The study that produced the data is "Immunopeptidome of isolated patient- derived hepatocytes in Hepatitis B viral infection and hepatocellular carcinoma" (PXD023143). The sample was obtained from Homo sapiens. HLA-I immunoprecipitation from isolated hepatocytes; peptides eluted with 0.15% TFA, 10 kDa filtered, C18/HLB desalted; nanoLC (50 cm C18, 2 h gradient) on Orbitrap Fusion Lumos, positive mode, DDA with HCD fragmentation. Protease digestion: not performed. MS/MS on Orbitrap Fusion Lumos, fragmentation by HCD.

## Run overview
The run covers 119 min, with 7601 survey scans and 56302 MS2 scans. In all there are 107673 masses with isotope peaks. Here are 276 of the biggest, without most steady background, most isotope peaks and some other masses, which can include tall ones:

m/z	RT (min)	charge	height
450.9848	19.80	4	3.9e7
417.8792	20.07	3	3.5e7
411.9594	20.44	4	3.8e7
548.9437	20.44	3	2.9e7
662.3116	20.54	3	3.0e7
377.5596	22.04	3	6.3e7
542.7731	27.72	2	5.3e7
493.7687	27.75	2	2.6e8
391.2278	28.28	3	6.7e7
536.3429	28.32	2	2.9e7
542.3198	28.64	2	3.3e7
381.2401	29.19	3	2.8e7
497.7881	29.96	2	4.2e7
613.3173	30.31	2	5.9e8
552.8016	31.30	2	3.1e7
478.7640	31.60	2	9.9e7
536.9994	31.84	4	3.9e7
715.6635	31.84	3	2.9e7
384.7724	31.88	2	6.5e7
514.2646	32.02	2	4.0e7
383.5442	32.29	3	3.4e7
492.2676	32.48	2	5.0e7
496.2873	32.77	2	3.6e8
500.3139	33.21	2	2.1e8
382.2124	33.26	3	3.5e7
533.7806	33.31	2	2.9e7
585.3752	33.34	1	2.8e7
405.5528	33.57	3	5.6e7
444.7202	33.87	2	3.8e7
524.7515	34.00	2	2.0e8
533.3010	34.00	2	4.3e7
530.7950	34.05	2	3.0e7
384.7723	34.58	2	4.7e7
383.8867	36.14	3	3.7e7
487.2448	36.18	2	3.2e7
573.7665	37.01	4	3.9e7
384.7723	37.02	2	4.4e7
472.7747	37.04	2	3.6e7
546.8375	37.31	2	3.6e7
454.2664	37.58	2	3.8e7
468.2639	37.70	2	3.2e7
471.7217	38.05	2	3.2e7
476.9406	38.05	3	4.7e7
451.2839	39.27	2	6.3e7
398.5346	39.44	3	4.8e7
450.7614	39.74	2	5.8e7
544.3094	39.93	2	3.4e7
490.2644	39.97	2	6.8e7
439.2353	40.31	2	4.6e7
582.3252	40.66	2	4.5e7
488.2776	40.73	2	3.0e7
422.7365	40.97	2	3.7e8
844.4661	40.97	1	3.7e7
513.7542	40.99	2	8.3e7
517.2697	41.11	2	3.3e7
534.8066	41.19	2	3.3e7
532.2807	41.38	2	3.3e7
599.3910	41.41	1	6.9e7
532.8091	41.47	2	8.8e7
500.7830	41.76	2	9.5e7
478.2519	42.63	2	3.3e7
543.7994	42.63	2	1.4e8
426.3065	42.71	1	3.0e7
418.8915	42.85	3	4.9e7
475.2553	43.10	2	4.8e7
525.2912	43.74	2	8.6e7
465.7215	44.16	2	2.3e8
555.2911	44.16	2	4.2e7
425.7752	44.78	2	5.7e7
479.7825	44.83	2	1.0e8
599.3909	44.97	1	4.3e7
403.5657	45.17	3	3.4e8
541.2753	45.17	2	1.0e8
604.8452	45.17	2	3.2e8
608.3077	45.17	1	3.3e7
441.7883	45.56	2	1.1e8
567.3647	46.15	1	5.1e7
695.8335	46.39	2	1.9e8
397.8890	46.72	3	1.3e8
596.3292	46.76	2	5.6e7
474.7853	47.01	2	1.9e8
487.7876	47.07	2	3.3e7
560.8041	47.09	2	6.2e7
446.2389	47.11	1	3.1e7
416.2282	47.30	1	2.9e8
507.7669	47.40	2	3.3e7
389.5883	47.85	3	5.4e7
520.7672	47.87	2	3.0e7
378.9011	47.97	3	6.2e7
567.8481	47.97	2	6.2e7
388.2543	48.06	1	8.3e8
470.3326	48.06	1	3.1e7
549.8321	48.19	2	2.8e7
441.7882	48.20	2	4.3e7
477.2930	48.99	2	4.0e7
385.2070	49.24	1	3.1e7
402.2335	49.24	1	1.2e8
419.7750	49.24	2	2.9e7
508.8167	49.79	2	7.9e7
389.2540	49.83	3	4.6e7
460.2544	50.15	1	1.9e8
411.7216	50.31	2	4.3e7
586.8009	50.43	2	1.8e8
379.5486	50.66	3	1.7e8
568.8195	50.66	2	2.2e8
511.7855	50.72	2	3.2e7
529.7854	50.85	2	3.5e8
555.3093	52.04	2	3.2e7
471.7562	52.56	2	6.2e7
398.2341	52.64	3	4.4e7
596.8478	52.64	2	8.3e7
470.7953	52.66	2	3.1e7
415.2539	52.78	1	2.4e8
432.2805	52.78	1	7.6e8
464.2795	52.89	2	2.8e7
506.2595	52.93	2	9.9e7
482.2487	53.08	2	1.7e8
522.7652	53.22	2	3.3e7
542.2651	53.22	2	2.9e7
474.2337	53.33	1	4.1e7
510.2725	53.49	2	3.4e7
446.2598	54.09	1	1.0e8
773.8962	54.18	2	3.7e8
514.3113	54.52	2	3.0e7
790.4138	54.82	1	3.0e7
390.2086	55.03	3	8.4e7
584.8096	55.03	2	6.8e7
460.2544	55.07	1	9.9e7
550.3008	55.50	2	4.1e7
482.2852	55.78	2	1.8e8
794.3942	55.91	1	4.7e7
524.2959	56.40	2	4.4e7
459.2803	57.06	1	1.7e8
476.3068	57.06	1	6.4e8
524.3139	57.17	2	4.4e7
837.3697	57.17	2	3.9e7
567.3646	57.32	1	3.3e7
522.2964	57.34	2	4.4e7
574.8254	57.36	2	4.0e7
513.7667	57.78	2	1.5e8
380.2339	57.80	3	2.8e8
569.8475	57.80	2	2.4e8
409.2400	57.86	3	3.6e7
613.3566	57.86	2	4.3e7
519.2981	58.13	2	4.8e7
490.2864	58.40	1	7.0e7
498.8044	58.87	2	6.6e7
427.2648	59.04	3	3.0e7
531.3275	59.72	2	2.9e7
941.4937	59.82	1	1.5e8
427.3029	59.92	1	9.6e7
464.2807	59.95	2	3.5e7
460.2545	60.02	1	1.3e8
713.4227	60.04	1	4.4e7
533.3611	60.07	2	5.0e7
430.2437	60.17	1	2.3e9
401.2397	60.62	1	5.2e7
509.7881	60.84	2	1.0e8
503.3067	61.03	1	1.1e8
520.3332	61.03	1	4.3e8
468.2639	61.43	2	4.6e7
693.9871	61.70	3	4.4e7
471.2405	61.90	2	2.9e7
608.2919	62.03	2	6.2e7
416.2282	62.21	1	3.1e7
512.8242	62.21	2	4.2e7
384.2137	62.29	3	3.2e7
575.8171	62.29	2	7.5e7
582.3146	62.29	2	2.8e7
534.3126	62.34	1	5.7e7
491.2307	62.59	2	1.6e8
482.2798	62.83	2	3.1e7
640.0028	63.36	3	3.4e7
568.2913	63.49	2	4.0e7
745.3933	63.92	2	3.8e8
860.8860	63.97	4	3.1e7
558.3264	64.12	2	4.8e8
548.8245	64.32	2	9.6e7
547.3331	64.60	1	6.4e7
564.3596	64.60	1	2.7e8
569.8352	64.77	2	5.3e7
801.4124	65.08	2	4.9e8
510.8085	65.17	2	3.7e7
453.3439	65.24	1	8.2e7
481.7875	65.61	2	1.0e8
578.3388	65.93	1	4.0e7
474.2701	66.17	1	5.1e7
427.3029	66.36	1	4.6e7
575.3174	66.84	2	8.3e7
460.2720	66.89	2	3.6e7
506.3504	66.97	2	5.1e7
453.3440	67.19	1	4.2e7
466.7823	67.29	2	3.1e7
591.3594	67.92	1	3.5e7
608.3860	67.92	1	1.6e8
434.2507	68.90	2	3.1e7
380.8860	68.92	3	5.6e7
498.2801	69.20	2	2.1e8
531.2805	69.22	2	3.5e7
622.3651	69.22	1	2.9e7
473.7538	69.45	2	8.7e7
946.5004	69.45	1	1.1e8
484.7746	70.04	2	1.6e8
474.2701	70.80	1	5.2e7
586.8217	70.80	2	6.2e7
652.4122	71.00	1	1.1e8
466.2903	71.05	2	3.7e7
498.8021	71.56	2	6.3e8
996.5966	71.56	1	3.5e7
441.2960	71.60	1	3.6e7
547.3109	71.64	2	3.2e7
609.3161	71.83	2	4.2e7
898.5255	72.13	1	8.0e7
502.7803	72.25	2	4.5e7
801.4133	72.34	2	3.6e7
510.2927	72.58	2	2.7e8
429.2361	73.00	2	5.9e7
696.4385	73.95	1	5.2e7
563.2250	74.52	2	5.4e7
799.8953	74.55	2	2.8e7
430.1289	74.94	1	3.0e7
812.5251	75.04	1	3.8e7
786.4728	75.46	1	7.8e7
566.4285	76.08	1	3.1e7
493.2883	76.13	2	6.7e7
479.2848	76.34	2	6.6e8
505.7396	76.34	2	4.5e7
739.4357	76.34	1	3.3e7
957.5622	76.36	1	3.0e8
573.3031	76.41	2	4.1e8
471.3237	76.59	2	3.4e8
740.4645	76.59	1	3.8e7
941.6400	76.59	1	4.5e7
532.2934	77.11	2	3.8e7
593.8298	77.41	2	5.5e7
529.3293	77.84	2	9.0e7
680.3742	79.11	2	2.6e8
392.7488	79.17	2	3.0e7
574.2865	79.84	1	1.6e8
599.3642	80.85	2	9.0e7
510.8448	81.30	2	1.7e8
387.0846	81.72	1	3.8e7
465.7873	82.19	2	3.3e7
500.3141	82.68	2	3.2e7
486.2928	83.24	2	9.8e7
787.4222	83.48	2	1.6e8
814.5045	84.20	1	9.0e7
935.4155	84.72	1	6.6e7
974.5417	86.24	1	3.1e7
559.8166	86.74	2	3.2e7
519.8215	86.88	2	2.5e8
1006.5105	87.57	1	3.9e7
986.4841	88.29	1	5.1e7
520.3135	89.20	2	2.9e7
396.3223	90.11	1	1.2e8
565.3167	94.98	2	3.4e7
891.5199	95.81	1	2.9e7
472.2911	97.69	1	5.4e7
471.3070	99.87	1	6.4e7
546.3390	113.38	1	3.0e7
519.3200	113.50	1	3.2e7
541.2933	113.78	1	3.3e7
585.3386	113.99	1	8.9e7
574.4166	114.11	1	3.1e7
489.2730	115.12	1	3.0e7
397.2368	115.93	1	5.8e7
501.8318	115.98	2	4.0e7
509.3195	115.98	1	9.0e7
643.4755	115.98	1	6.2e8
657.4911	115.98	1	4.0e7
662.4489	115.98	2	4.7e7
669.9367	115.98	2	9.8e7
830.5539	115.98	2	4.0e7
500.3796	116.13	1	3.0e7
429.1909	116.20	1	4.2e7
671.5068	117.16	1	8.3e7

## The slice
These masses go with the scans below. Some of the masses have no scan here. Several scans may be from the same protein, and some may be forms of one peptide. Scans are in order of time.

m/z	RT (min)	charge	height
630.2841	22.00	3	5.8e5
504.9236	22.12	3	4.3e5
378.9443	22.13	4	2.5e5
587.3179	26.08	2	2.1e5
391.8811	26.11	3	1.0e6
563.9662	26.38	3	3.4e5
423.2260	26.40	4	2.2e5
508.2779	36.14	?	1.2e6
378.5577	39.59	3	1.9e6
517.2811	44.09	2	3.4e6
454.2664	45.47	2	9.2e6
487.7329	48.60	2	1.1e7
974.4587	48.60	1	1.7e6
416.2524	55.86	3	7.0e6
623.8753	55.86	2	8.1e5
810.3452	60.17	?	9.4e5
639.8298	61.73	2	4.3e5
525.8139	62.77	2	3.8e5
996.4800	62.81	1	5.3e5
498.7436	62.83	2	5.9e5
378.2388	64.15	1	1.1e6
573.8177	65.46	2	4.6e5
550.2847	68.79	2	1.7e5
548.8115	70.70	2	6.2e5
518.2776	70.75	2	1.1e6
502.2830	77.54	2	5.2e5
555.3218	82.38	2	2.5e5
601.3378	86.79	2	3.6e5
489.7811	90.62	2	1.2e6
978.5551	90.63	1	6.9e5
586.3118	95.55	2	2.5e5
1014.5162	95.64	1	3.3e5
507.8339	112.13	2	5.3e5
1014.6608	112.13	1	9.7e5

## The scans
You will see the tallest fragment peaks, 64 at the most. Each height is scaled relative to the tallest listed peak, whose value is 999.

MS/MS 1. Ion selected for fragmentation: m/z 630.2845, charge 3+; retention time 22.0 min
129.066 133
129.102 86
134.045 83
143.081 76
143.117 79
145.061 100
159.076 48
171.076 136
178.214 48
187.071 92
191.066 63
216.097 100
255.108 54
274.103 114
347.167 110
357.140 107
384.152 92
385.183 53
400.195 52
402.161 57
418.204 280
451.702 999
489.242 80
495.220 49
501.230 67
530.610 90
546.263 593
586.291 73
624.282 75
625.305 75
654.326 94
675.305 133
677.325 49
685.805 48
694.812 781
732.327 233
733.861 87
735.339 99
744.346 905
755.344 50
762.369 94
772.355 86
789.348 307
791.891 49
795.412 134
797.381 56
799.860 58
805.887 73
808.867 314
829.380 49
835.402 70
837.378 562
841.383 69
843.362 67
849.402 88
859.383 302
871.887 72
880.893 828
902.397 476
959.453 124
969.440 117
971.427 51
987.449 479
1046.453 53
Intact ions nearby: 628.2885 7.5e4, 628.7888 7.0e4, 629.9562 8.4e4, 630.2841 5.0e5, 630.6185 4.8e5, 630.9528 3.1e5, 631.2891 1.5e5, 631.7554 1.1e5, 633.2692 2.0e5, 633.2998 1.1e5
Peptide candidates: unassigned

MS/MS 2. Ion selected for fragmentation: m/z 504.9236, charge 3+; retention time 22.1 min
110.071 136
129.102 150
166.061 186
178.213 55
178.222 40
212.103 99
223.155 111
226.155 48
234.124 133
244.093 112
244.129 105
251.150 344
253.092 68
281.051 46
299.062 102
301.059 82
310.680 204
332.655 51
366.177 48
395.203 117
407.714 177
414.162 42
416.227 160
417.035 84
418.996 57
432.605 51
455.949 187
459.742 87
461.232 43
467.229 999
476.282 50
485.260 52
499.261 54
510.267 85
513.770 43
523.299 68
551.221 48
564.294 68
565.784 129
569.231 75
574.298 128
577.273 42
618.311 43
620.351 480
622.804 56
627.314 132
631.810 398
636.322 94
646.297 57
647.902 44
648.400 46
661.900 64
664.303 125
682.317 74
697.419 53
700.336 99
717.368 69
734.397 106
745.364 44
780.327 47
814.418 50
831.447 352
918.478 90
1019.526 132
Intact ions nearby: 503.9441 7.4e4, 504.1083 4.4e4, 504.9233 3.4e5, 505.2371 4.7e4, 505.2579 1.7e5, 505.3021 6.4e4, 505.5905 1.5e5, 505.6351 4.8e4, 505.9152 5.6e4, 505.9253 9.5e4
Peptide candidates:
#1 IHDQTSPNPKYRG | 99%
Source protein: Tricarboxylate transport protein, mitochondrial (SLC25A1, P53007)
Peaks accounted for: y3 +YRG = 395.20, y4 +K = 523.30, y5 +P = 620.35, y5++ = 310.68, y6 +N = 734.40, y7 +P = 831.45, y7++ = 416.23, y8 +S = 918.48, y8++ = 459.74, y9 +T = 1019.53, y9++ = 510.27, y10++ +Q = 574.30, y11++ +D = 631.81, y12++ +H = 700.34, y12+++ = 467.23, b2 +IH = 251.15, b3 +D = 366.18, b6 +QTS = 682.32, y6-NH3 = 717.37, y7-NH3 = 814.42, y7-NH3++ = 407.71, y10-NH3++ = 565.78, y11-H2O++ = 622.80, b5-H2O = 577.27, b6-H2O = 664.30, b6-H2O++ = 332.66, a2 = 223.16, PN internal = 212.10, PK internal = 226.16, DQ internal = 244.09, HD internal = 253.09, imm. H = 110.07

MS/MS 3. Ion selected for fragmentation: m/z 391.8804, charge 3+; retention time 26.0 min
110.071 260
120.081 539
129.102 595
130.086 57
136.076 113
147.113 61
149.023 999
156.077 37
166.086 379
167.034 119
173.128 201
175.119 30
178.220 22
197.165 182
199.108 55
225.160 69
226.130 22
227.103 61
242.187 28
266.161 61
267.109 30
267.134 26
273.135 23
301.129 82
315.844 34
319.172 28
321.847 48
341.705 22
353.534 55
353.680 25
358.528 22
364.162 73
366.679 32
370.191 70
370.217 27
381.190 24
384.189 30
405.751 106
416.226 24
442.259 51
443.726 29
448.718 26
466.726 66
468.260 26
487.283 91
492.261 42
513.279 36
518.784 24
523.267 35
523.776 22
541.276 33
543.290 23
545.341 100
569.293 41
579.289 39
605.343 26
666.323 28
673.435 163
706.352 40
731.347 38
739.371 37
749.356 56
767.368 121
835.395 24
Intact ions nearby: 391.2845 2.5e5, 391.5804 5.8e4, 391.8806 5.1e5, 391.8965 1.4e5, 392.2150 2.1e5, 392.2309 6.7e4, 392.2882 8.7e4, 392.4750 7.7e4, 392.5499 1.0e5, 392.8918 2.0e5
Peptide candidates:
#1 KLPEHKSSTF | 99%
Source protein: ERI1 exoribonuclease 2 (ERI2, A8K979)
Peaks accounted for: y1 +F = 166.09, y2 +T = 267.13, y5 +KSS = 569.29, y6 +H = 706.35, y6++ = 353.68, y7 +E = 835.40, y8++ +P = 466.73, y9++ +L = 523.27, b2 +KL = 242.19, b5 +PEH = 605.34, b2-NH3 = 225.16, b4-NH3++ = 226.13, PEH internal = 364.16, PEHKS internal = 579.29, PEHKSS internal = 666.32, imm. H = 110.07, imm. F = 120.08

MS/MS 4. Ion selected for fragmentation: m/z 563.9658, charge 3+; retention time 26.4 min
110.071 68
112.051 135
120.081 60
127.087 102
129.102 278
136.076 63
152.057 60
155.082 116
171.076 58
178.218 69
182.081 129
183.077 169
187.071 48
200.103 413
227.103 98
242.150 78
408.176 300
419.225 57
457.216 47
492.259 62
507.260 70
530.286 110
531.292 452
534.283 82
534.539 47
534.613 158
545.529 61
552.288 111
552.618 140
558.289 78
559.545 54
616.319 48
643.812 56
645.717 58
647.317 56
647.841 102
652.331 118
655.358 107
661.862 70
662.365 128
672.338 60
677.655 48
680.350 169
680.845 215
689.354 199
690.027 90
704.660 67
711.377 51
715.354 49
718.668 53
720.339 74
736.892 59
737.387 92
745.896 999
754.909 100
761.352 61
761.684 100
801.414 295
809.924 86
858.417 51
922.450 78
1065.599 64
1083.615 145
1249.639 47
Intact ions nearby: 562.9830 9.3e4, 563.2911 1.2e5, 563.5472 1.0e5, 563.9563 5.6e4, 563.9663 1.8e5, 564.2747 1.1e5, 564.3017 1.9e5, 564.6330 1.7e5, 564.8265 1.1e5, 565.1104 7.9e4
Peptide candidates:
#1 AQIQQAKKEKEPEY | 99%
Source protein: Double-stranded RNA-binding protein Staufen homolog 1 (STAU1, O95793)
Peaks accounted for: y1 +Y = 182.08, y3 +PE = 408.18, y7 = 922.45, y10 +QAK = 1249.64, y11++ +Q = 689.35, y12++ +I = 745.90, y13++ +Q = 809.92, b2 +AQ = 200.10, b13++ = 754.91, y10-H2O++ = 616.32, y11-H2O++ = 680.35, y11-NH3++ = 680.85, y12-H2O++ = 736.89, y12-NH3++ = 737.39, y13-NH3++ = 801.41, b2-NH3 = 183.08, precursor-NH3+++ = 558.29, EP internal = 227.10, QI internal = 242.15, imm. Y = 136.08

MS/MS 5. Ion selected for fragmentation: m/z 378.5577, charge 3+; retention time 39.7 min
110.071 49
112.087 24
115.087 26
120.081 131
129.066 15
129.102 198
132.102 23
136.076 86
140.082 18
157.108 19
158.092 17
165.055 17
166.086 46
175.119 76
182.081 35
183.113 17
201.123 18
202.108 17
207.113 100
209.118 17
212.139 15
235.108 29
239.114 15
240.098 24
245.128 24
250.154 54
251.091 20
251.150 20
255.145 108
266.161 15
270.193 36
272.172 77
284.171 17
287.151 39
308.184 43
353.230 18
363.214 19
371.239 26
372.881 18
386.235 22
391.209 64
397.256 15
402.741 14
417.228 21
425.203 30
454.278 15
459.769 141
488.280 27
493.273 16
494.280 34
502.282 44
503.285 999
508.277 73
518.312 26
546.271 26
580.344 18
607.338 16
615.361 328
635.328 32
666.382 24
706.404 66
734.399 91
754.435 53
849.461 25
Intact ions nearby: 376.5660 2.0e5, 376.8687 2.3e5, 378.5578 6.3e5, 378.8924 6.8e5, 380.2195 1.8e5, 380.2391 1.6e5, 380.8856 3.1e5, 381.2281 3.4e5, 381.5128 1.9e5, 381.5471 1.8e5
Peptide candidates:
#1 KSFRPFVPR | 99%
Source protein: Lipopolysaccharide-binding protein (LBP, P18428)
Peaks accounted for: y1 +R = 175.12, y2 +P = 272.17, y3 +V = 371.24, y4 +F = 518.31, y5 +P = 615.36, y5++ = 308.18, y6++ +R = 386.24, y7++ +F = 459.77, y8++ +S = 503.29, y1-H2O = 157.11, y1-NH3 = 158.09, y2-NH3 = 255.15, y3-H2O = 353.23, y6-NH3 = 754.44, y8-H2O++ = 494.28, b4-NH3 = 502.28, b4-H2O++ = 251.15, precursor-NH3+++ = 372.88, SF-CO internal = 207.11, SF internal = 235.11, PF internal = 245.13, SFR internal = 391.21, imm. R-NH3 = 112.09, imm. F = 120.08

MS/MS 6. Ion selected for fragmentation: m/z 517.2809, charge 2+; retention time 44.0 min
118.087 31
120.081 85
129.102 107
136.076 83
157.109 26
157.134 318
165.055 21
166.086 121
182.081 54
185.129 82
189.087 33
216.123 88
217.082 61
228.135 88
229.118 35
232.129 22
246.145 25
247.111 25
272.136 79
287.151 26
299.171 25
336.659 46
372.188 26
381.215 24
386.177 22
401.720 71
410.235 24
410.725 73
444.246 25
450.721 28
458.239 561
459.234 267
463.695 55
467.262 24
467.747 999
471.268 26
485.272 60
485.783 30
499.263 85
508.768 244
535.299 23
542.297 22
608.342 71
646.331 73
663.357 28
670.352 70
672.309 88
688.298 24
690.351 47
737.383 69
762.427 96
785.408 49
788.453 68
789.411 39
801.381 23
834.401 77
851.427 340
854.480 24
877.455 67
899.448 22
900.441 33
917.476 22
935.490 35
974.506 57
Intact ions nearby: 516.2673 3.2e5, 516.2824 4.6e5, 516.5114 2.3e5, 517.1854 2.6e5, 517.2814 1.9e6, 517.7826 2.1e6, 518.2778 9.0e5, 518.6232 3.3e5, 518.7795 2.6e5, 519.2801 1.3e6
Peptide candidates:
#1 RDNIFRNV | 99%
Source protein: Ras-related GTP-binding protein A (RRAGA, Q7L523) (or a close relative)
Peaks accounted for: y1 +V = 118.09, y2 +N = 232.13, y4 +FR = 535.30, y6 +NI = 762.43, y7 +D = 877.46, b2 +RD = 272.14, b3 +N = 386.18, b4 +I = 499.26, b5 +F = 646.33, b6++ +R = 401.72, b6-NH3 = 785.41, b7-NH3 = 899.45, a4 = 471.27, precursor-NH3++ = 508.77, imm. F = 120.08
Likely also present: VM(+15.99)DSKIVQV [z=2] - y2 = 246.15, b2 = 247.11, b6 = 690.35, y7 = 788.45, b8 = 917.48, y8 = 935.49

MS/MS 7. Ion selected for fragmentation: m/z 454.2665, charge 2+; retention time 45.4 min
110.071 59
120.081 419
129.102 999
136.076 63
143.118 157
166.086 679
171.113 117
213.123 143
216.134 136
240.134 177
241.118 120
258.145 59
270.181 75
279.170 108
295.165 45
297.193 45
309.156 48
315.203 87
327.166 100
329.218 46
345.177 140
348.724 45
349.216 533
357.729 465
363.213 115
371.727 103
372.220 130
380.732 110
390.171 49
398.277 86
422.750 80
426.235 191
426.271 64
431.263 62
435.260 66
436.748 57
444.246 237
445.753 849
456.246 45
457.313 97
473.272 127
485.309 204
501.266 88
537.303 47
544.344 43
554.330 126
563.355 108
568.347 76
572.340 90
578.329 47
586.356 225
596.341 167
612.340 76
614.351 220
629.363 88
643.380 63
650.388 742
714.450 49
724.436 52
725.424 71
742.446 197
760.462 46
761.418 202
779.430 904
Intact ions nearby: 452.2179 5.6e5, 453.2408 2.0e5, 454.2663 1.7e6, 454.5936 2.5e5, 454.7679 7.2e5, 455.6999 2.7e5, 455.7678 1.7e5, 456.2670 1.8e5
Peptide candidates:
#1 KESKVGLF | 99%
Source protein: Lipopolysaccharide-binding protein (LBP, P18428)
Peaks accounted for: y1 +F = 166.09, y2 +L = 279.17, y4 +VG = 435.26, y5 +K = 563.36, y6 +S = 650.39, y7 +E = 779.43, b2 +KE = 258.15, b3 +S = 345.18, b4 +K = 473.27, b5 +V = 572.34, b6 +G = 629.36, b7 +L = 742.45, b7++ = 371.73, y7-H2O = 761.42, b2-H2O = 240.13, b2-NH3 = 241.12, b3-H2O = 327.17, b4-NH3 = 456.25, b5-H2O = 554.33, b6-NH3 = 612.34, b7-H2O = 724.44, b7-NH3 = 725.42, b7-NH3++ = 363.21, a5 = 544.34, a7 = 714.45, precursor-NH3++ = 445.75, GL-CO internal = 143.12, GL internal = 171.11, SK internal = 216.13, VGL internal = 270.18, SKV-H2O internal = 297.19, SKV internal = 315.20, KVGL internal = 398.28, ESKV internal = 444.25, imm. F = 120.08

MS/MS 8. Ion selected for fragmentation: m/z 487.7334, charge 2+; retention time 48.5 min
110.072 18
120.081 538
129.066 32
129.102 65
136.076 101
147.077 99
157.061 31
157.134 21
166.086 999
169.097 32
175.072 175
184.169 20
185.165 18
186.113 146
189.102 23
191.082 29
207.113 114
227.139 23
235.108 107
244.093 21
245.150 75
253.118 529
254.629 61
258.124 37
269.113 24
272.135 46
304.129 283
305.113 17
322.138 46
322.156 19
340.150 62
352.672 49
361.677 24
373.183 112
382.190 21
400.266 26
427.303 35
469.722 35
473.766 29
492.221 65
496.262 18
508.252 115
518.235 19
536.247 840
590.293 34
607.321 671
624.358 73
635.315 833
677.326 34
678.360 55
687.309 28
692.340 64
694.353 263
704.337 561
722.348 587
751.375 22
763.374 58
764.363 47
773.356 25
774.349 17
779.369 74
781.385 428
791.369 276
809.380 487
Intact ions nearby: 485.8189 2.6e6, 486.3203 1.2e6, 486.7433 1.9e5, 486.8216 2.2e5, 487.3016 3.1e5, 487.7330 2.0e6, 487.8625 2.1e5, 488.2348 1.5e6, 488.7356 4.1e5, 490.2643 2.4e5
Peptide candidates:
#1 RDTYVSSF | 99%
Source protein: Transcription elongation factor A protein 1 (TCEA1, P23193)
Peaks accounted for: y1 +F = 166.09, y2 +S = 253.12, y3 +S = 340.15, b2 +RD = 272.14, b3 +T = 373.18, b4 +Y = 536.25, b5 +V = 635.32, b6 +S = 722.35, b6++ = 361.68, b7 +S = 809.38, y2-H2O = 235.11, y3-H2O = 322.14, b4-H2O = 518.24, b6-H2O = 704.34, b6-H2O++ = 352.67, b7-H2O = 791.37, a4 = 508.25, a5 = 607.32, a6 = 694.35, a7 = 781.39, SS-CO internal = 147.08, SS-H2O internal = 157.06, SS internal = 175.07, imm. F = 120.08, imm. Y = 136.08

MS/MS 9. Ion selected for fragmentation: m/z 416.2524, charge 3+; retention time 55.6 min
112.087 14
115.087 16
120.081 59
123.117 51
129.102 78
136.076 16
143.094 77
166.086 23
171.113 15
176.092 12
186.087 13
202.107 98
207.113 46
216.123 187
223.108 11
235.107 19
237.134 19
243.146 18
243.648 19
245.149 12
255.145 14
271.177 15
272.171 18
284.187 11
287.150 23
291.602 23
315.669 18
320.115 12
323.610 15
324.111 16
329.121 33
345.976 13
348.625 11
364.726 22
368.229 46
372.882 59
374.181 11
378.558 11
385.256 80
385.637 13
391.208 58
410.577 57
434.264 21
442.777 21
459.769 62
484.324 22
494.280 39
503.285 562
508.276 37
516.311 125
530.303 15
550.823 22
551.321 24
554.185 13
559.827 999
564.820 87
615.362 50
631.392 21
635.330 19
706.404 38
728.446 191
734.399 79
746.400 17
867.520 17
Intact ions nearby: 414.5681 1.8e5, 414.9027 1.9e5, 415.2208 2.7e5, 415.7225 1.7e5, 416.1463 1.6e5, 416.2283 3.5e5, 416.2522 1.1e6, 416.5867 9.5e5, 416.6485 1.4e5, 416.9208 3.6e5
Against scan 5, the neutral mass is about 113.08 Da heavier. Shifted by that mass, divided by the ion's charge: that scan's y2 to 385.26 (y3 here), y3 to 484.32 (y4 here), y4 to 631.39 (y5 here), y5 to 728.45 (y6 here), y5++ to 364.73 (y6++ here).
Peptide candidates:
#1 KSFRPFVPRL | 99%
Source protein: Lipopolysaccharide-binding protein (LBP, P18428)
Peaks accounted for: y3 +PRL = 385.26, y4 +V = 484.32, y5 +F = 631.39, y6 +P = 728.45, y6++ = 364.73, y7++ +R = 442.78, y8++ +F = 516.31, y9++ +S = 559.83, y2-NH3 = 271.18, y3-NH3 = 368.23, y7-NH3 = 867.52, y7-NH3++ = 434.26, y9-H2O++ = 550.82, b6-NH3 = 746.40, precursor-NH3+++ = 410.58, SF-CO internal = 207.11, SF internal = 235.11, SFR internal = 391.21, imm. R-NH3 = 112.09, imm. F = 120.08, y9-H2O++ isotope = 551.32

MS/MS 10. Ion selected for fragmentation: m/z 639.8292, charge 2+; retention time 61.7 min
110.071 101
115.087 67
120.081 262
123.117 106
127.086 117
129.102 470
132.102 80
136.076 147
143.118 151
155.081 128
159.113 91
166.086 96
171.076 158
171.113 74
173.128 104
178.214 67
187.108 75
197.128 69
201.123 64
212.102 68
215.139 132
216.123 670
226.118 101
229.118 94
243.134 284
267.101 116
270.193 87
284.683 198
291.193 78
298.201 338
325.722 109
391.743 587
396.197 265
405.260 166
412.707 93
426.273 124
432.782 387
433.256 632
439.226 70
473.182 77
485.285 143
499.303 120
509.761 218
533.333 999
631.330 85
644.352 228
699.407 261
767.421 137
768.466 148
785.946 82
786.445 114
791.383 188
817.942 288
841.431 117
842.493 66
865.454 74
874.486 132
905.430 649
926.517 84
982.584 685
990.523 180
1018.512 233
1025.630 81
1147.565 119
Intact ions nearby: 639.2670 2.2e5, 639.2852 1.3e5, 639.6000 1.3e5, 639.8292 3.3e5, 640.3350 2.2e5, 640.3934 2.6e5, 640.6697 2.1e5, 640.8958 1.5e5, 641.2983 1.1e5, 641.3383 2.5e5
Peptide candidates:
#1 RLYPNM(+15.99)NLEL | 99%
Source protein: Lipopolysaccharide-binding protein (LBP, P18428)
Peaks accounted for: y1 +L = 132.10, b2 +RL = 270.19, b3 +Y = 433.26, b5 +PN = 644.35, b6 +M(+15.99) = 791.38, b6++ = 396.20, b7 +N = 905.43, b8 +L = 1018.51, b8++ = 509.76, b9 +E = 1147.57, y2-H2O = 243.13, b7-CH4SO = 841.43, a3 = 405.26, a8 = 990.52, PNM(+15.99)N internal = 473.18, imm. Y = 136.08

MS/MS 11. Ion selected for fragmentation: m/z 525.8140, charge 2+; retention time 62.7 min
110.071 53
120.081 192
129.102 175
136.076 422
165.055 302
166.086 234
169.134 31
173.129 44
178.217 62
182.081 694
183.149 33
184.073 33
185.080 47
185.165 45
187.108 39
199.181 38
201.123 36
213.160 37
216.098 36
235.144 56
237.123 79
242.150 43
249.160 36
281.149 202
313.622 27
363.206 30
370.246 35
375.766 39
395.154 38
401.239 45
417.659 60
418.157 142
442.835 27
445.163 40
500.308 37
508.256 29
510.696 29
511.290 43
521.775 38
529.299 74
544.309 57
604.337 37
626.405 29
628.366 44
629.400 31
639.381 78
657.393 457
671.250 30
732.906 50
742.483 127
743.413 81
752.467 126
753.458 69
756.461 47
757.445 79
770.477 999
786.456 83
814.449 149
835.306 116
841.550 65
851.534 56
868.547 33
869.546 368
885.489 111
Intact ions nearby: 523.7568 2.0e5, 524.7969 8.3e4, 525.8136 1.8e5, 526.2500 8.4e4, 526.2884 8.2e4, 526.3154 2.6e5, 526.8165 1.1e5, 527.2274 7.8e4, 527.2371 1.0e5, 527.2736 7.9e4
Peptide candidates:
#1 KIQSSLLVY | 99%
Source protein: Peroxisomal carnitine O-octanoyltransferase (CROT, Q9UKG9)
Peaks accounted for: y1 +Y = 182.08, y2 +V = 281.15, b3 +KIQ = 370.25, b5 +SS = 544.31, b6 +L = 657.39, b7 +L = 770.48, b8 +V = 869.55, b6-H2O = 639.38, b7-H2O = 752.47, b7-NH3 = 753.46, b8-H2O = 851.53, a6 = 629.40, a7 = 742.48, a8 = 841.55, SL-CO internal = 173.13, LV-CO internal = 185.17, SL internal = 201.12, LV internal = 213.16, QS internal = 216.10, IQ internal = 242.15, SSLL internal = 401.24, imm. Y = 136.08

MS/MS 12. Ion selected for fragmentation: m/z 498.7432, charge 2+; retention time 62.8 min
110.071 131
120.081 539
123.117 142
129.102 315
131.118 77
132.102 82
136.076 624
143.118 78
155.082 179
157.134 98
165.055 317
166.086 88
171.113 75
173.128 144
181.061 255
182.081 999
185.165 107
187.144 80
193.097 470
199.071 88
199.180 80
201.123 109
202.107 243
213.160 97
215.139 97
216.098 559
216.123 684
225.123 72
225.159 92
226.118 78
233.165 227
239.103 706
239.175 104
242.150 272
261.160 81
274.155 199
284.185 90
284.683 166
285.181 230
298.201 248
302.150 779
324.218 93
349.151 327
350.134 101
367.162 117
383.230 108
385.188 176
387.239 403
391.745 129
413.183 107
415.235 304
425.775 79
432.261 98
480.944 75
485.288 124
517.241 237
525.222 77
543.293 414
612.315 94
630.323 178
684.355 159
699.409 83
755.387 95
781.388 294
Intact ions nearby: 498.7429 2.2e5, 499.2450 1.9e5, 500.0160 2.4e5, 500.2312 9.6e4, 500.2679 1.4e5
Peptide candidates:
#1 SQPGFIQGY | 99%
Source protein: Oncostatin-M-specific receptor subunit beta (OSMR, Q99650)
Peaks accounted for: y1 +Y = 182.08, y2 +G = 239.10, y3 +Q = 367.16, y7 = 781.39, b2 +SQ = 216.10, b5 +PGF = 517.24, b6 +I = 630.32, y3-H2O = 349.15, y3-NH3 = 350.13, b2-NH3 = 199.07, b6-H2O = 612.32, PGF internal = 302.15, PGFI internal = 415.24, PGFIQ internal = 543.29, imm. F = 120.08, imm. Y = 136.08

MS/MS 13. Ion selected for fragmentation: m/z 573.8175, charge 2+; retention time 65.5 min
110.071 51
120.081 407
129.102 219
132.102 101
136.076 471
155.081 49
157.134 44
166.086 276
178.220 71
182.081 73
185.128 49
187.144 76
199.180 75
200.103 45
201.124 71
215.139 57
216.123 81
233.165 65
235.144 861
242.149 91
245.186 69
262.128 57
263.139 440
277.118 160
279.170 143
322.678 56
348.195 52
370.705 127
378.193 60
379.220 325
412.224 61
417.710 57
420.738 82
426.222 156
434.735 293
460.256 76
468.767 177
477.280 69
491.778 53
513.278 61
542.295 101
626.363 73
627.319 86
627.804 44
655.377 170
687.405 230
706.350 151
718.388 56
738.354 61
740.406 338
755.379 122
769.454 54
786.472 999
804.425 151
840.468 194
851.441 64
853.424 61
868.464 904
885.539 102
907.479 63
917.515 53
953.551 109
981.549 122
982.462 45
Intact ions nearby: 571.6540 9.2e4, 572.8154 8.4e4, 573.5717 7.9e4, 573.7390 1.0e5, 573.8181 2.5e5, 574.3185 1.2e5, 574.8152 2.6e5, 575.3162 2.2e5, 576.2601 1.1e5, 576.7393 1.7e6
Peptide candidates:
#1 IQRDLNQLF | 99%
Source protein: ELKS/Rab6-interacting/CAST family member 1 (ERC1, Q8IUD2)
Peaks accounted for: y1 +F = 166.09, y2 +L = 279.17, b2 +IQ = 242.15, b4 +RD = 513.28, b5 +L = 626.36, b6 +N = 740.41, b6++ = 370.71, b7 +Q = 868.46, b7++ = 434.74, b8 +L = 981.55, b7-NH3 = 851.44, b7-NH3++ = 426.22, a7 = 840.47, a8 = 953.55, imm. F = 120.08

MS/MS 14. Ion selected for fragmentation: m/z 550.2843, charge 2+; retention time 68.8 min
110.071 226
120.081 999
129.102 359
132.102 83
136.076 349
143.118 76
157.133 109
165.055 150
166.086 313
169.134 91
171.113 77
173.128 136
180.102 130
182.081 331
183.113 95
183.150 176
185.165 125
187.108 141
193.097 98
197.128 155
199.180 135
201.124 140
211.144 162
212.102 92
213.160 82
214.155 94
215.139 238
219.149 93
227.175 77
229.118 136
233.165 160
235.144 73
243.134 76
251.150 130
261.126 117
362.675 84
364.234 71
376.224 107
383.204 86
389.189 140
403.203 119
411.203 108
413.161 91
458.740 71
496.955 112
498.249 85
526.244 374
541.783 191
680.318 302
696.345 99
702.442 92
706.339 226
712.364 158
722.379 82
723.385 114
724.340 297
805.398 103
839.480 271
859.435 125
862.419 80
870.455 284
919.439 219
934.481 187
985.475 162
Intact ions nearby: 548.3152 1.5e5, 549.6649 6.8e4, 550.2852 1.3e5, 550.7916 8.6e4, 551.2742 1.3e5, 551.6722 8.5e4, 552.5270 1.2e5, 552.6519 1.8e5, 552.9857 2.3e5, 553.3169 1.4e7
Peptide candidates:
#1 M(+15.99)QHIPTPLF | 80%
Source protein: Mediator of RNA polymerase II transcription subunit 24 (MED24, O75448), if the peptide is right
Peaks accounted for: y1 +F = 166.09, y3 +PL = 376.22, b3 +M(+15.99)QH = 413.16, b4 +I = 526.24, b6 +PT = 724.34, b6++ = 362.68, b7++ +P = 411.20, b8 +L = 934.48, b2-CH4SO = 212.10, b6-H2O = 706.34, b8-H2O++ = 458.74, a4 = 498.25, a6 = 696.35, imm. H = 110.07, imm. F = 120.08

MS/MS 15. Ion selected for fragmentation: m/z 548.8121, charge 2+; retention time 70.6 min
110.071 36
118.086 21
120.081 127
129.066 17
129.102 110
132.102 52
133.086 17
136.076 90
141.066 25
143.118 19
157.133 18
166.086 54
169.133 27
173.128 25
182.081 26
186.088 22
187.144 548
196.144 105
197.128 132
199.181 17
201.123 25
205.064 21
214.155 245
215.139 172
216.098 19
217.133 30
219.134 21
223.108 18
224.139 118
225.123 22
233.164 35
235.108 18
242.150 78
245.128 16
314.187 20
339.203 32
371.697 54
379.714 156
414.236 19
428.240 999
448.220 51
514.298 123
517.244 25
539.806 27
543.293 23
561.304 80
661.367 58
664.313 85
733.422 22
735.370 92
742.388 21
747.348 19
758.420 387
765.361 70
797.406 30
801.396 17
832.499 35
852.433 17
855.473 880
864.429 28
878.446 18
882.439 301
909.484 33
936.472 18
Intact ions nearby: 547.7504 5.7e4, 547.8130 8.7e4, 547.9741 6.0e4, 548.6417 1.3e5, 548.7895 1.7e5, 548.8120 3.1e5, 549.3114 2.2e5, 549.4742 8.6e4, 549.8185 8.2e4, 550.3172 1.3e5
Peptide candidates:
#1 QLPPFPREL | 99%
Source protein: Ran-binding protein 3 (RANBP3, Q9H6Z4)
Peaks accounted for: y1 +L = 132.10, y4 +PRE = 514.30, y5 +F = 661.37, y6 +P = 758.42, y6++ = 379.71, y7 +P = 855.47, y7++ = 428.24, b2 +QL = 242.15, b3 +P = 339.20, b2-H2O = 224.14, b2-NH3 = 225.12, a2 = 214.16, precursor-H2O++ = 539.81, PF-CO internal = 217.13, PF internal = 245.13, imm. F = 120.08

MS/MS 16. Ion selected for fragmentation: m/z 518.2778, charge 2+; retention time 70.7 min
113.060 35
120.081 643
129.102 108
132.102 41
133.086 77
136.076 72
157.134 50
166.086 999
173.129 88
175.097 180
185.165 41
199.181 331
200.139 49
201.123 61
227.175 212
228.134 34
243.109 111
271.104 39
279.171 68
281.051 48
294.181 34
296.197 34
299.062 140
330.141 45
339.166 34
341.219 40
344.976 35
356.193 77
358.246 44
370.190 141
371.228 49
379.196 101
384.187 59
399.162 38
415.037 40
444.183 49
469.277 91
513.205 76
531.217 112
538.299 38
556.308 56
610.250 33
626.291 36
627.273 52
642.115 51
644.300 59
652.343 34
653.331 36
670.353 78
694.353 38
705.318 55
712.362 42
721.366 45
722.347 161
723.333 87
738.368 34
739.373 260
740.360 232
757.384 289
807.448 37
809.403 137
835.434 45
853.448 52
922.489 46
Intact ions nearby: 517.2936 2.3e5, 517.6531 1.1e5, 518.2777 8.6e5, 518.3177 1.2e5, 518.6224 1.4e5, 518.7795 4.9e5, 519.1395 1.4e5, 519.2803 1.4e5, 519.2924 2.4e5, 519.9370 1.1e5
Peptide candidates:
#1 ILNQSNSIF | 99%
Source protein: Vitamin K epoxide reductase complex subunit 1 (VKORC1, Q9BQB6)
Peaks accounted for: y1 +F = 166.09, y2 +I = 279.17, b2 +IL = 227.18, b3 +N = 341.22, b4 +Q = 469.28, b5 +S = 556.31, b6 +N = 670.35, b7 +S = 757.38, b5-H2O = 538.30, b6-H2O = 652.34, b6-NH3 = 653.33, b7-H2O = 739.37, b7-NH3 = 740.36, b8-NH3 = 853.45, a2 = 199.18, SI-CO internal = 173.13, LN-CO internal = 200.14, SI internal = 201.12, LN internal = 228.13, NQ internal = 243.11, NQS internal = 330.14, LNQ internal = 356.19, NQSN internal = 444.18, imm. F = 120.08

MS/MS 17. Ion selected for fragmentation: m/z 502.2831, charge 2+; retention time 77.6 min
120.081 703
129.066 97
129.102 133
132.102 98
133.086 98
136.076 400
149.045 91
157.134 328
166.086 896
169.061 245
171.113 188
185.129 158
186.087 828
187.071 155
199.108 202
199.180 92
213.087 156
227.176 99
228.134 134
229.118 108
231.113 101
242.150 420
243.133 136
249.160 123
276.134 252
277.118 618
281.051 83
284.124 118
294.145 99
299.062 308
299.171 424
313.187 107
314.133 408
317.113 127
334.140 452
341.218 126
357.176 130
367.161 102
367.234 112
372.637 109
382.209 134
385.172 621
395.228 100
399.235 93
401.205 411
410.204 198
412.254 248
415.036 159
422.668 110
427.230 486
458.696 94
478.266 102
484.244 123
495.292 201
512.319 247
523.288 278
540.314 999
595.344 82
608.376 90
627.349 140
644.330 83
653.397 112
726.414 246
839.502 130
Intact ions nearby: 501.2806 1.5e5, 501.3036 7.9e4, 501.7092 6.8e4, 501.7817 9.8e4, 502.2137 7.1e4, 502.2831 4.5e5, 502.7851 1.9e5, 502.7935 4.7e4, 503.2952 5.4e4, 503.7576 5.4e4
Peptide candidates:
#1 IQANLIGQF | 99%
Source protein: T-complex protein 11-like protein 2 (TCP11L2, Q8N4U5)
Peaks accounted for: y1 +F = 166.09, y2 +Q = 294.15, b2 +IQ = 242.15, b3 +A = 313.19, b4 +N = 427.23, b5 +L = 540.31, b6 +I = 653.40, y2-H2O = 276.13, y2-NH3 = 277.12, y3-NH3 = 334.14, b4-NH3 = 410.20, b5-NH3 = 523.29, a4 = 399.24, a5 = 512.32, ANL internal = 299.17, NLI internal = 341.22, ANLI internal = 412.25, imm. F = 120.08

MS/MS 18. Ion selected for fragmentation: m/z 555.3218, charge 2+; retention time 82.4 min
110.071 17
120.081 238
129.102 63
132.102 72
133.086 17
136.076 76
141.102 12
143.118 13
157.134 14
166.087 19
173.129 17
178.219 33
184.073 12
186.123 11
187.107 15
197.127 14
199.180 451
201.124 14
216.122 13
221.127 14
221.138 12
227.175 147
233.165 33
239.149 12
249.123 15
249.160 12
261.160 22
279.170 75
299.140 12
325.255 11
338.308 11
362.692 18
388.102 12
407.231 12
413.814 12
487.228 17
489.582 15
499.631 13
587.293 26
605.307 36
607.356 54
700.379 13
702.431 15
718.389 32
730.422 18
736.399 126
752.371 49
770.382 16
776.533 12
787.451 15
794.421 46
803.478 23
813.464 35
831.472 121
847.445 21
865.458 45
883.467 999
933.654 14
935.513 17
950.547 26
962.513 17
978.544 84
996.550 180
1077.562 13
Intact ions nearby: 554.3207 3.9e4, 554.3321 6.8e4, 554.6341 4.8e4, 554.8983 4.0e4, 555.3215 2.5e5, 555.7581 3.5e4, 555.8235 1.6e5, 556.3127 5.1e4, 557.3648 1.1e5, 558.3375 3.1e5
Peptide candidates:
#1 LLFERATFL | 99%
Source protein: Ras-related GTP-binding protein A (RRAGA, Q7L523) (or a close relative)
Peaks accounted for: y1 +L = 132.10, y2 +F = 279.17, y5 +RAT = 607.36, y6 +E = 736.40, y7 +F = 883.47, y8 +L = 996.55, b2 +LL = 227.18, b6 = 730.42, b7 +T = 831.47, b8 +F = 978.54, y2-H2O = 261.16, y6-H2O = 718.39, y7-H2O = 865.46, b7-H2O = 813.46, b7-H2O++ = 407.23, a2 = 199.18, a6 = 702.43, a7 = 803.48, a8 = 950.55, TF-CO internal = 221.13, TF internal = 249.12, imm. F = 120.08

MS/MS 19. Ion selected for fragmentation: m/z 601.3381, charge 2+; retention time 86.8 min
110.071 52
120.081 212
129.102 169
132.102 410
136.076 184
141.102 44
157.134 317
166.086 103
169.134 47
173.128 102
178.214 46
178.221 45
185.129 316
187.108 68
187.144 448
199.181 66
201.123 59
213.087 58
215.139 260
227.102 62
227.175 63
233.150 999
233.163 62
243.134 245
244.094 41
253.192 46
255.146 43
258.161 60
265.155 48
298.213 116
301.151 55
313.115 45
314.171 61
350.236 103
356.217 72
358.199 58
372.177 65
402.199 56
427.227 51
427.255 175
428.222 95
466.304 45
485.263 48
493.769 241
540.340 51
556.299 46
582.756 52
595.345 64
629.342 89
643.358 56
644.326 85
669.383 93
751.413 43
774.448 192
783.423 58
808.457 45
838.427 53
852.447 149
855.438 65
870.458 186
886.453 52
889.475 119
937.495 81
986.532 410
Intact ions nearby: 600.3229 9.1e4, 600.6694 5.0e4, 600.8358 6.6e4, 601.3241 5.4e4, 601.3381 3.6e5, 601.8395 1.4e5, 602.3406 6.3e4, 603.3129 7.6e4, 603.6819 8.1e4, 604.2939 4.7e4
Peptide candidates:
#1 ALLELENSVTL | 99%
Source protein: Complement C1r subcomponent (C1R, P00736)
Peaks accounted for: y1 +L = 132.10, y2 +T = 233.15, b2 +AL = 185.13, b3 +L = 298.21, b4 +E = 427.26, b5 +L = 540.34, b6 +E = 669.38, b7 +N = 783.42, b8 +S = 870.46, y2-H2O = 215.14, y6-H2O = 644.33, y8-H2O = 886.45, b8-H2O = 852.45, a2 = 157.13, VT-CO internal = 173.13, SV internal = 187.11, LL-CO internal = 199.18, VT internal = 201.12, LL internal = 227.18, LE internal = 243.13, EN internal = 244.09, NSV internal = 301.15, LLE internal = 356.22, ELE internal = 372.18, NSVT internal = 402.20, LELE internal = 485.26

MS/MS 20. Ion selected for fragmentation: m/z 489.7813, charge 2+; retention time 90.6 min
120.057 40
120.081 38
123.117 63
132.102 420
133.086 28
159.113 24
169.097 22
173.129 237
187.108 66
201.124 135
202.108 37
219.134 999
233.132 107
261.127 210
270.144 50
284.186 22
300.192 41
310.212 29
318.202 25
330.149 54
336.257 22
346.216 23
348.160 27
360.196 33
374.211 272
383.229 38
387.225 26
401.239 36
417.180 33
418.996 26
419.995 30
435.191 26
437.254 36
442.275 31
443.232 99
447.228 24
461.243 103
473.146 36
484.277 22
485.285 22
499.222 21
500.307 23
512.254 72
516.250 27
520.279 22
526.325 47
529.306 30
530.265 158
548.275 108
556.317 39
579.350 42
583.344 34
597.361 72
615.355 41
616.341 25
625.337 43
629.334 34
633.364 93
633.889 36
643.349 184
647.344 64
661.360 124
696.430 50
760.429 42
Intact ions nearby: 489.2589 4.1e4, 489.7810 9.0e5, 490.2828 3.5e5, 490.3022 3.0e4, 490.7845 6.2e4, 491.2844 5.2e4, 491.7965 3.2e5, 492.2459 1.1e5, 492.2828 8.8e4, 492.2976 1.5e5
Peptide candidates:
#1 M(+15.99)LLSSLVSL | 99%
Source protein: Vitamin K epoxide reductase complex subunit 1 (VKORC1, Q9BQB6)
Peaks accounted for: y1 +L = 132.10, y2 +S = 219.13, y3 +V = 318.20, b2 +M(+15.99)L = 261.13, b3 +L = 374.21, b4 +S = 461.24, b5 +S = 548.28, b6 +L = 661.36, b7 +V = 760.43, y2-H2O = 201.12, y3-H2O = 300.19, y5-H2O = 500.31, b3-CH4SO = 310.21, b4-H2O = 443.23, b5-CH4SO = 484.28, b5-H2O = 530.27, b6-CH4SO = 597.36, b6-H2O = 643.35, b7-CH4SO = 696.43, a2 = 233.13, a3 = 346.22, a5 = 520.28, a6 = 633.36, VS-CO internal = 159.11, VS-H2O internal = 169.10, VS internal = 187.11, SSLV internal = 387.23, LLSS internal = 401.24

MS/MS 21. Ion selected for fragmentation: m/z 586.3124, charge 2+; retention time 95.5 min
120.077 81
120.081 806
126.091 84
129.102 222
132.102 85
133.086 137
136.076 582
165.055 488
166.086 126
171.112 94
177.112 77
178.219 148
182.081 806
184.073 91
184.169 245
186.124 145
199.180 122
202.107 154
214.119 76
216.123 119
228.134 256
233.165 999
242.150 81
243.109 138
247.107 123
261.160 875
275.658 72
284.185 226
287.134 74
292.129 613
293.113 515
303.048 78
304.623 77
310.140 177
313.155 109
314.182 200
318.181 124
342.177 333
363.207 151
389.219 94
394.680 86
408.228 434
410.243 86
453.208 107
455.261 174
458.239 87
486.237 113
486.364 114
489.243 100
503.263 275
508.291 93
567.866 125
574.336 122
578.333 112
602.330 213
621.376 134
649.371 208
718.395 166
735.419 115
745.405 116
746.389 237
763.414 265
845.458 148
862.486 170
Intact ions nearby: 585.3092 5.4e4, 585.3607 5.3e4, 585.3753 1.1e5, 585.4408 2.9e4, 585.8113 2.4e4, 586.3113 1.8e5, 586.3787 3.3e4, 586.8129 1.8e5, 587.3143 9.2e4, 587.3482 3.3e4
Peptide candidates:
#1 FLFLGANVQY | 99%
Source protein: Lipopolysaccharide-binding protein (LBP, P18428)
Peaks accounted for: y1 +Y = 182.08, y2 +Q = 310.14, b2 +FL = 261.16, b3 +F = 408.23, b5 +LG = 578.33, b6 +A = 649.37, b7 +N = 763.41, b8 +V = 862.49, y2-H2O = 292.13, y2-NH3 = 293.11, b7-H2O = 745.41, b7-NH3 = 746.39, b8-NH3 = 845.46, a2 = 233.17, a6 = 621.38, a7 = 735.42, LG internal = 171.11, NV-CO internal = 186.12, NV internal = 214.12, VQ internal = 228.13, LGA internal = 242.15, GAN internal = 243.11, FLG internal = 318.18, NVQ internal = 342.18, FLGA internal = 389.22, imm. F = 120.08, imm. Y = 136.08

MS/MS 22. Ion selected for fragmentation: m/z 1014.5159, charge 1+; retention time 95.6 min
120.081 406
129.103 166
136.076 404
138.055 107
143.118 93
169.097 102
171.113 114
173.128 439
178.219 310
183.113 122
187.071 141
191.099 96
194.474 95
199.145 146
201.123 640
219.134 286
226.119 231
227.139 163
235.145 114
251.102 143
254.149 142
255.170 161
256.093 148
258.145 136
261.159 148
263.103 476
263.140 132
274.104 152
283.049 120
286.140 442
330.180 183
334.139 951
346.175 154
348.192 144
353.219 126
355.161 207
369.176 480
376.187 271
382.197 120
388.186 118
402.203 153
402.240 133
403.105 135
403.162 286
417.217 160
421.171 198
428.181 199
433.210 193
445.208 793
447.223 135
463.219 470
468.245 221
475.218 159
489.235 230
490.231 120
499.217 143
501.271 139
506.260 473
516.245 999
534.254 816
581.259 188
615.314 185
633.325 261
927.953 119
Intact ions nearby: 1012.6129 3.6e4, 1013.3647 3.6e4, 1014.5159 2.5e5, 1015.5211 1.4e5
Peptide candidates:
#1 SLFDAVYSL | 99%
Source protein: 5'-AMP-activated protein kinase subunit gamma-2 (PRKAG2, Q9UGJ0)
Peaks accounted for: y2 +SL = 219.13, y3 +Y = 382.20, b2 +SL = 201.12, b3 +F = 348.19, b4 +D = 463.22, b5 +A = 534.25, b6 +V = 633.33, b4-H2O = 445.21, b5-H2O = 516.25, b6-H2O = 615.31, a2 = 173.13, a5 = 506.26, DAV internal = 286.14, FDA internal = 334.14, LFD internal = 376.19, FDAV internal = 433.21, LFDA internal = 447.22, imm. F = 120.08, imm. Y = 136.08

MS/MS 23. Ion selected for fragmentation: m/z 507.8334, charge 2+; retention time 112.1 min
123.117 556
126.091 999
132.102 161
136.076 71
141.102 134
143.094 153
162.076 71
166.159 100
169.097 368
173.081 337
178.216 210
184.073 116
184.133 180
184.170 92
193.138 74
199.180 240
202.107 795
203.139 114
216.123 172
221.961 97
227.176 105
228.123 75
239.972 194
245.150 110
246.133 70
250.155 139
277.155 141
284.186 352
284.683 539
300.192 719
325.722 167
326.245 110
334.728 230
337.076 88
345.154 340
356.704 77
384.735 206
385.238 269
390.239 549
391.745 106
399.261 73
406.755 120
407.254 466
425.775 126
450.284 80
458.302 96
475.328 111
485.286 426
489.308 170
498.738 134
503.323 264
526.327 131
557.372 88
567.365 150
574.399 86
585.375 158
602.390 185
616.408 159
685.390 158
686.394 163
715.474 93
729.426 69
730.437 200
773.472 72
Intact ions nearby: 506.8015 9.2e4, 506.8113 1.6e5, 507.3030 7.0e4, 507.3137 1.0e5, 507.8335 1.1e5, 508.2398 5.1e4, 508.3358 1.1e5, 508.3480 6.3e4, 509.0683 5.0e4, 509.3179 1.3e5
Peptide candidates:
#1 LLYLLVPAL | 99%
Source protein: Complement C1r subcomponent (C1R, P00736)
Peaks accounted for: y1 +L = 132.10, y2 +A = 203.14, y3 +P = 300.19, y4 +V = 399.26, b2 +LL = 227.18, b3 +Y = 390.24, b4 +L = 503.32, b5 +L = 616.41, b6 +V = 715.47, a2 = 199.18, a4 = 475.33, imm. Y = 136.08

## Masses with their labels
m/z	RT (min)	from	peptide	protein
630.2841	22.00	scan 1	unknown	-
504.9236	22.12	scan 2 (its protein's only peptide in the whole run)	IHDQTSPNPKYRG	SLC25A1 (rests on one peptide)
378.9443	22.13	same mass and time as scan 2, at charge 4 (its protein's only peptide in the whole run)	IHDQTSPNPKYRG	SLC25A1 (rests on one peptide)
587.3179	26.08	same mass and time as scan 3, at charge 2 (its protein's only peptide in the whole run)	KLPEHKSSTF	ERI2 (rests on one peptide)
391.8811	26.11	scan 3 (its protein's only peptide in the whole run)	KLPEHKSSTF	ERI2 (rests on one peptide)
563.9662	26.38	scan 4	AQIQQAKKEKEPEY	STAU1
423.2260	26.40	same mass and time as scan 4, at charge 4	AQIQQAKKEKEPEY	STAU1
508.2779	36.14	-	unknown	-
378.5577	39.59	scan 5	KSFRPFVPR	LBP
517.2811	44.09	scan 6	RDNIFRNV	RRAGA (or a close relative)
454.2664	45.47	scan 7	KESKVGLF	LBP
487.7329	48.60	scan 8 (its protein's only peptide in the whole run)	RDTYVSSF	TCEA1 (rests on one peptide)
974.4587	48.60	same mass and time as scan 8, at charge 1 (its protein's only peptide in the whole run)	RDTYVSSF	TCEA1 (rests on one peptide)
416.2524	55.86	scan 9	KSFRPFVPRL	LBP
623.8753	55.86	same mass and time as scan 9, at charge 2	KSFRPFVPRL	LBP
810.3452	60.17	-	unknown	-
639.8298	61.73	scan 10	RLYPNM(+15.99)NLEL	LBP
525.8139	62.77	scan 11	KIQSSLLVY	CROT
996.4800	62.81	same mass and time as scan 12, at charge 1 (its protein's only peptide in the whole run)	SQPGFIQGY	OSMR (rests on one peptide)
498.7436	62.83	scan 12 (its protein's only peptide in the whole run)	SQPGFIQGY	OSMR (rests on one peptide)
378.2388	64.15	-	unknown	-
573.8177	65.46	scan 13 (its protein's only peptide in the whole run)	IQRDLNQLF	ERC1 (rests on one peptide)
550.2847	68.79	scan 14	M(+15.99)QHIPTPLF (uncertain)	MED24, if the peptide is right
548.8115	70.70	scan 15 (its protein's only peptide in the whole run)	QLPPFPREL	RANBP3 (rests on one peptide)
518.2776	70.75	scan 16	ILNQSNSIF	VKORC1
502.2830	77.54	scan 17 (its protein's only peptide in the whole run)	IQANLIGQF	TCP11L2 (rests on one peptide)
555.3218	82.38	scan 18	LLFERATFL	RRAGA (or a close relative)
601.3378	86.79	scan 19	ALLELENSVTL	C1R
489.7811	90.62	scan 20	M(+15.99)LLSSLVSL	VKORC1
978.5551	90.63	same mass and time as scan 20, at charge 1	M(+15.99)LLSSLVSL	VKORC1
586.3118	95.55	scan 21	FLFLGANVQY	LBP
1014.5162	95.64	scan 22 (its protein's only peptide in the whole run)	SLFDAVYSL	PRKAG2 (rests on one peptide)
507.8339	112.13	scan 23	LLYLLVPAL	C1R
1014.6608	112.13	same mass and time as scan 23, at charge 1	LLYLLVPAL	C1R

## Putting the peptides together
- Scans 5, 7, 9, 10 and 21: 5 peptides of Lipopolysaccharide-binding protein (LBP, P18428). These scans cover residues 319-328, 330-339, 412-419 and 469-478 of its 481 residues.
- Scans 6 and 18: 2 peptides of Ras-related GTP-binding protein A (RRAGA, Q7L523). These scans cover residues 78-85 and 204-212 of its 313 residues. Each could also come from a close relative.
- Scans 16 and 20: 2 peptides of Vitamin K epoxide reductase complex subunit 1 (VKORC1, Q9BQB6). These scans cover residues 75-83 and 106-114 of its 163 residues.
- Scans 19 and 23: 2 peptides of Complement C1r subcomponent (C1R, P00736). These scans cover residues 3-11 and 559-569 of its 705 residues.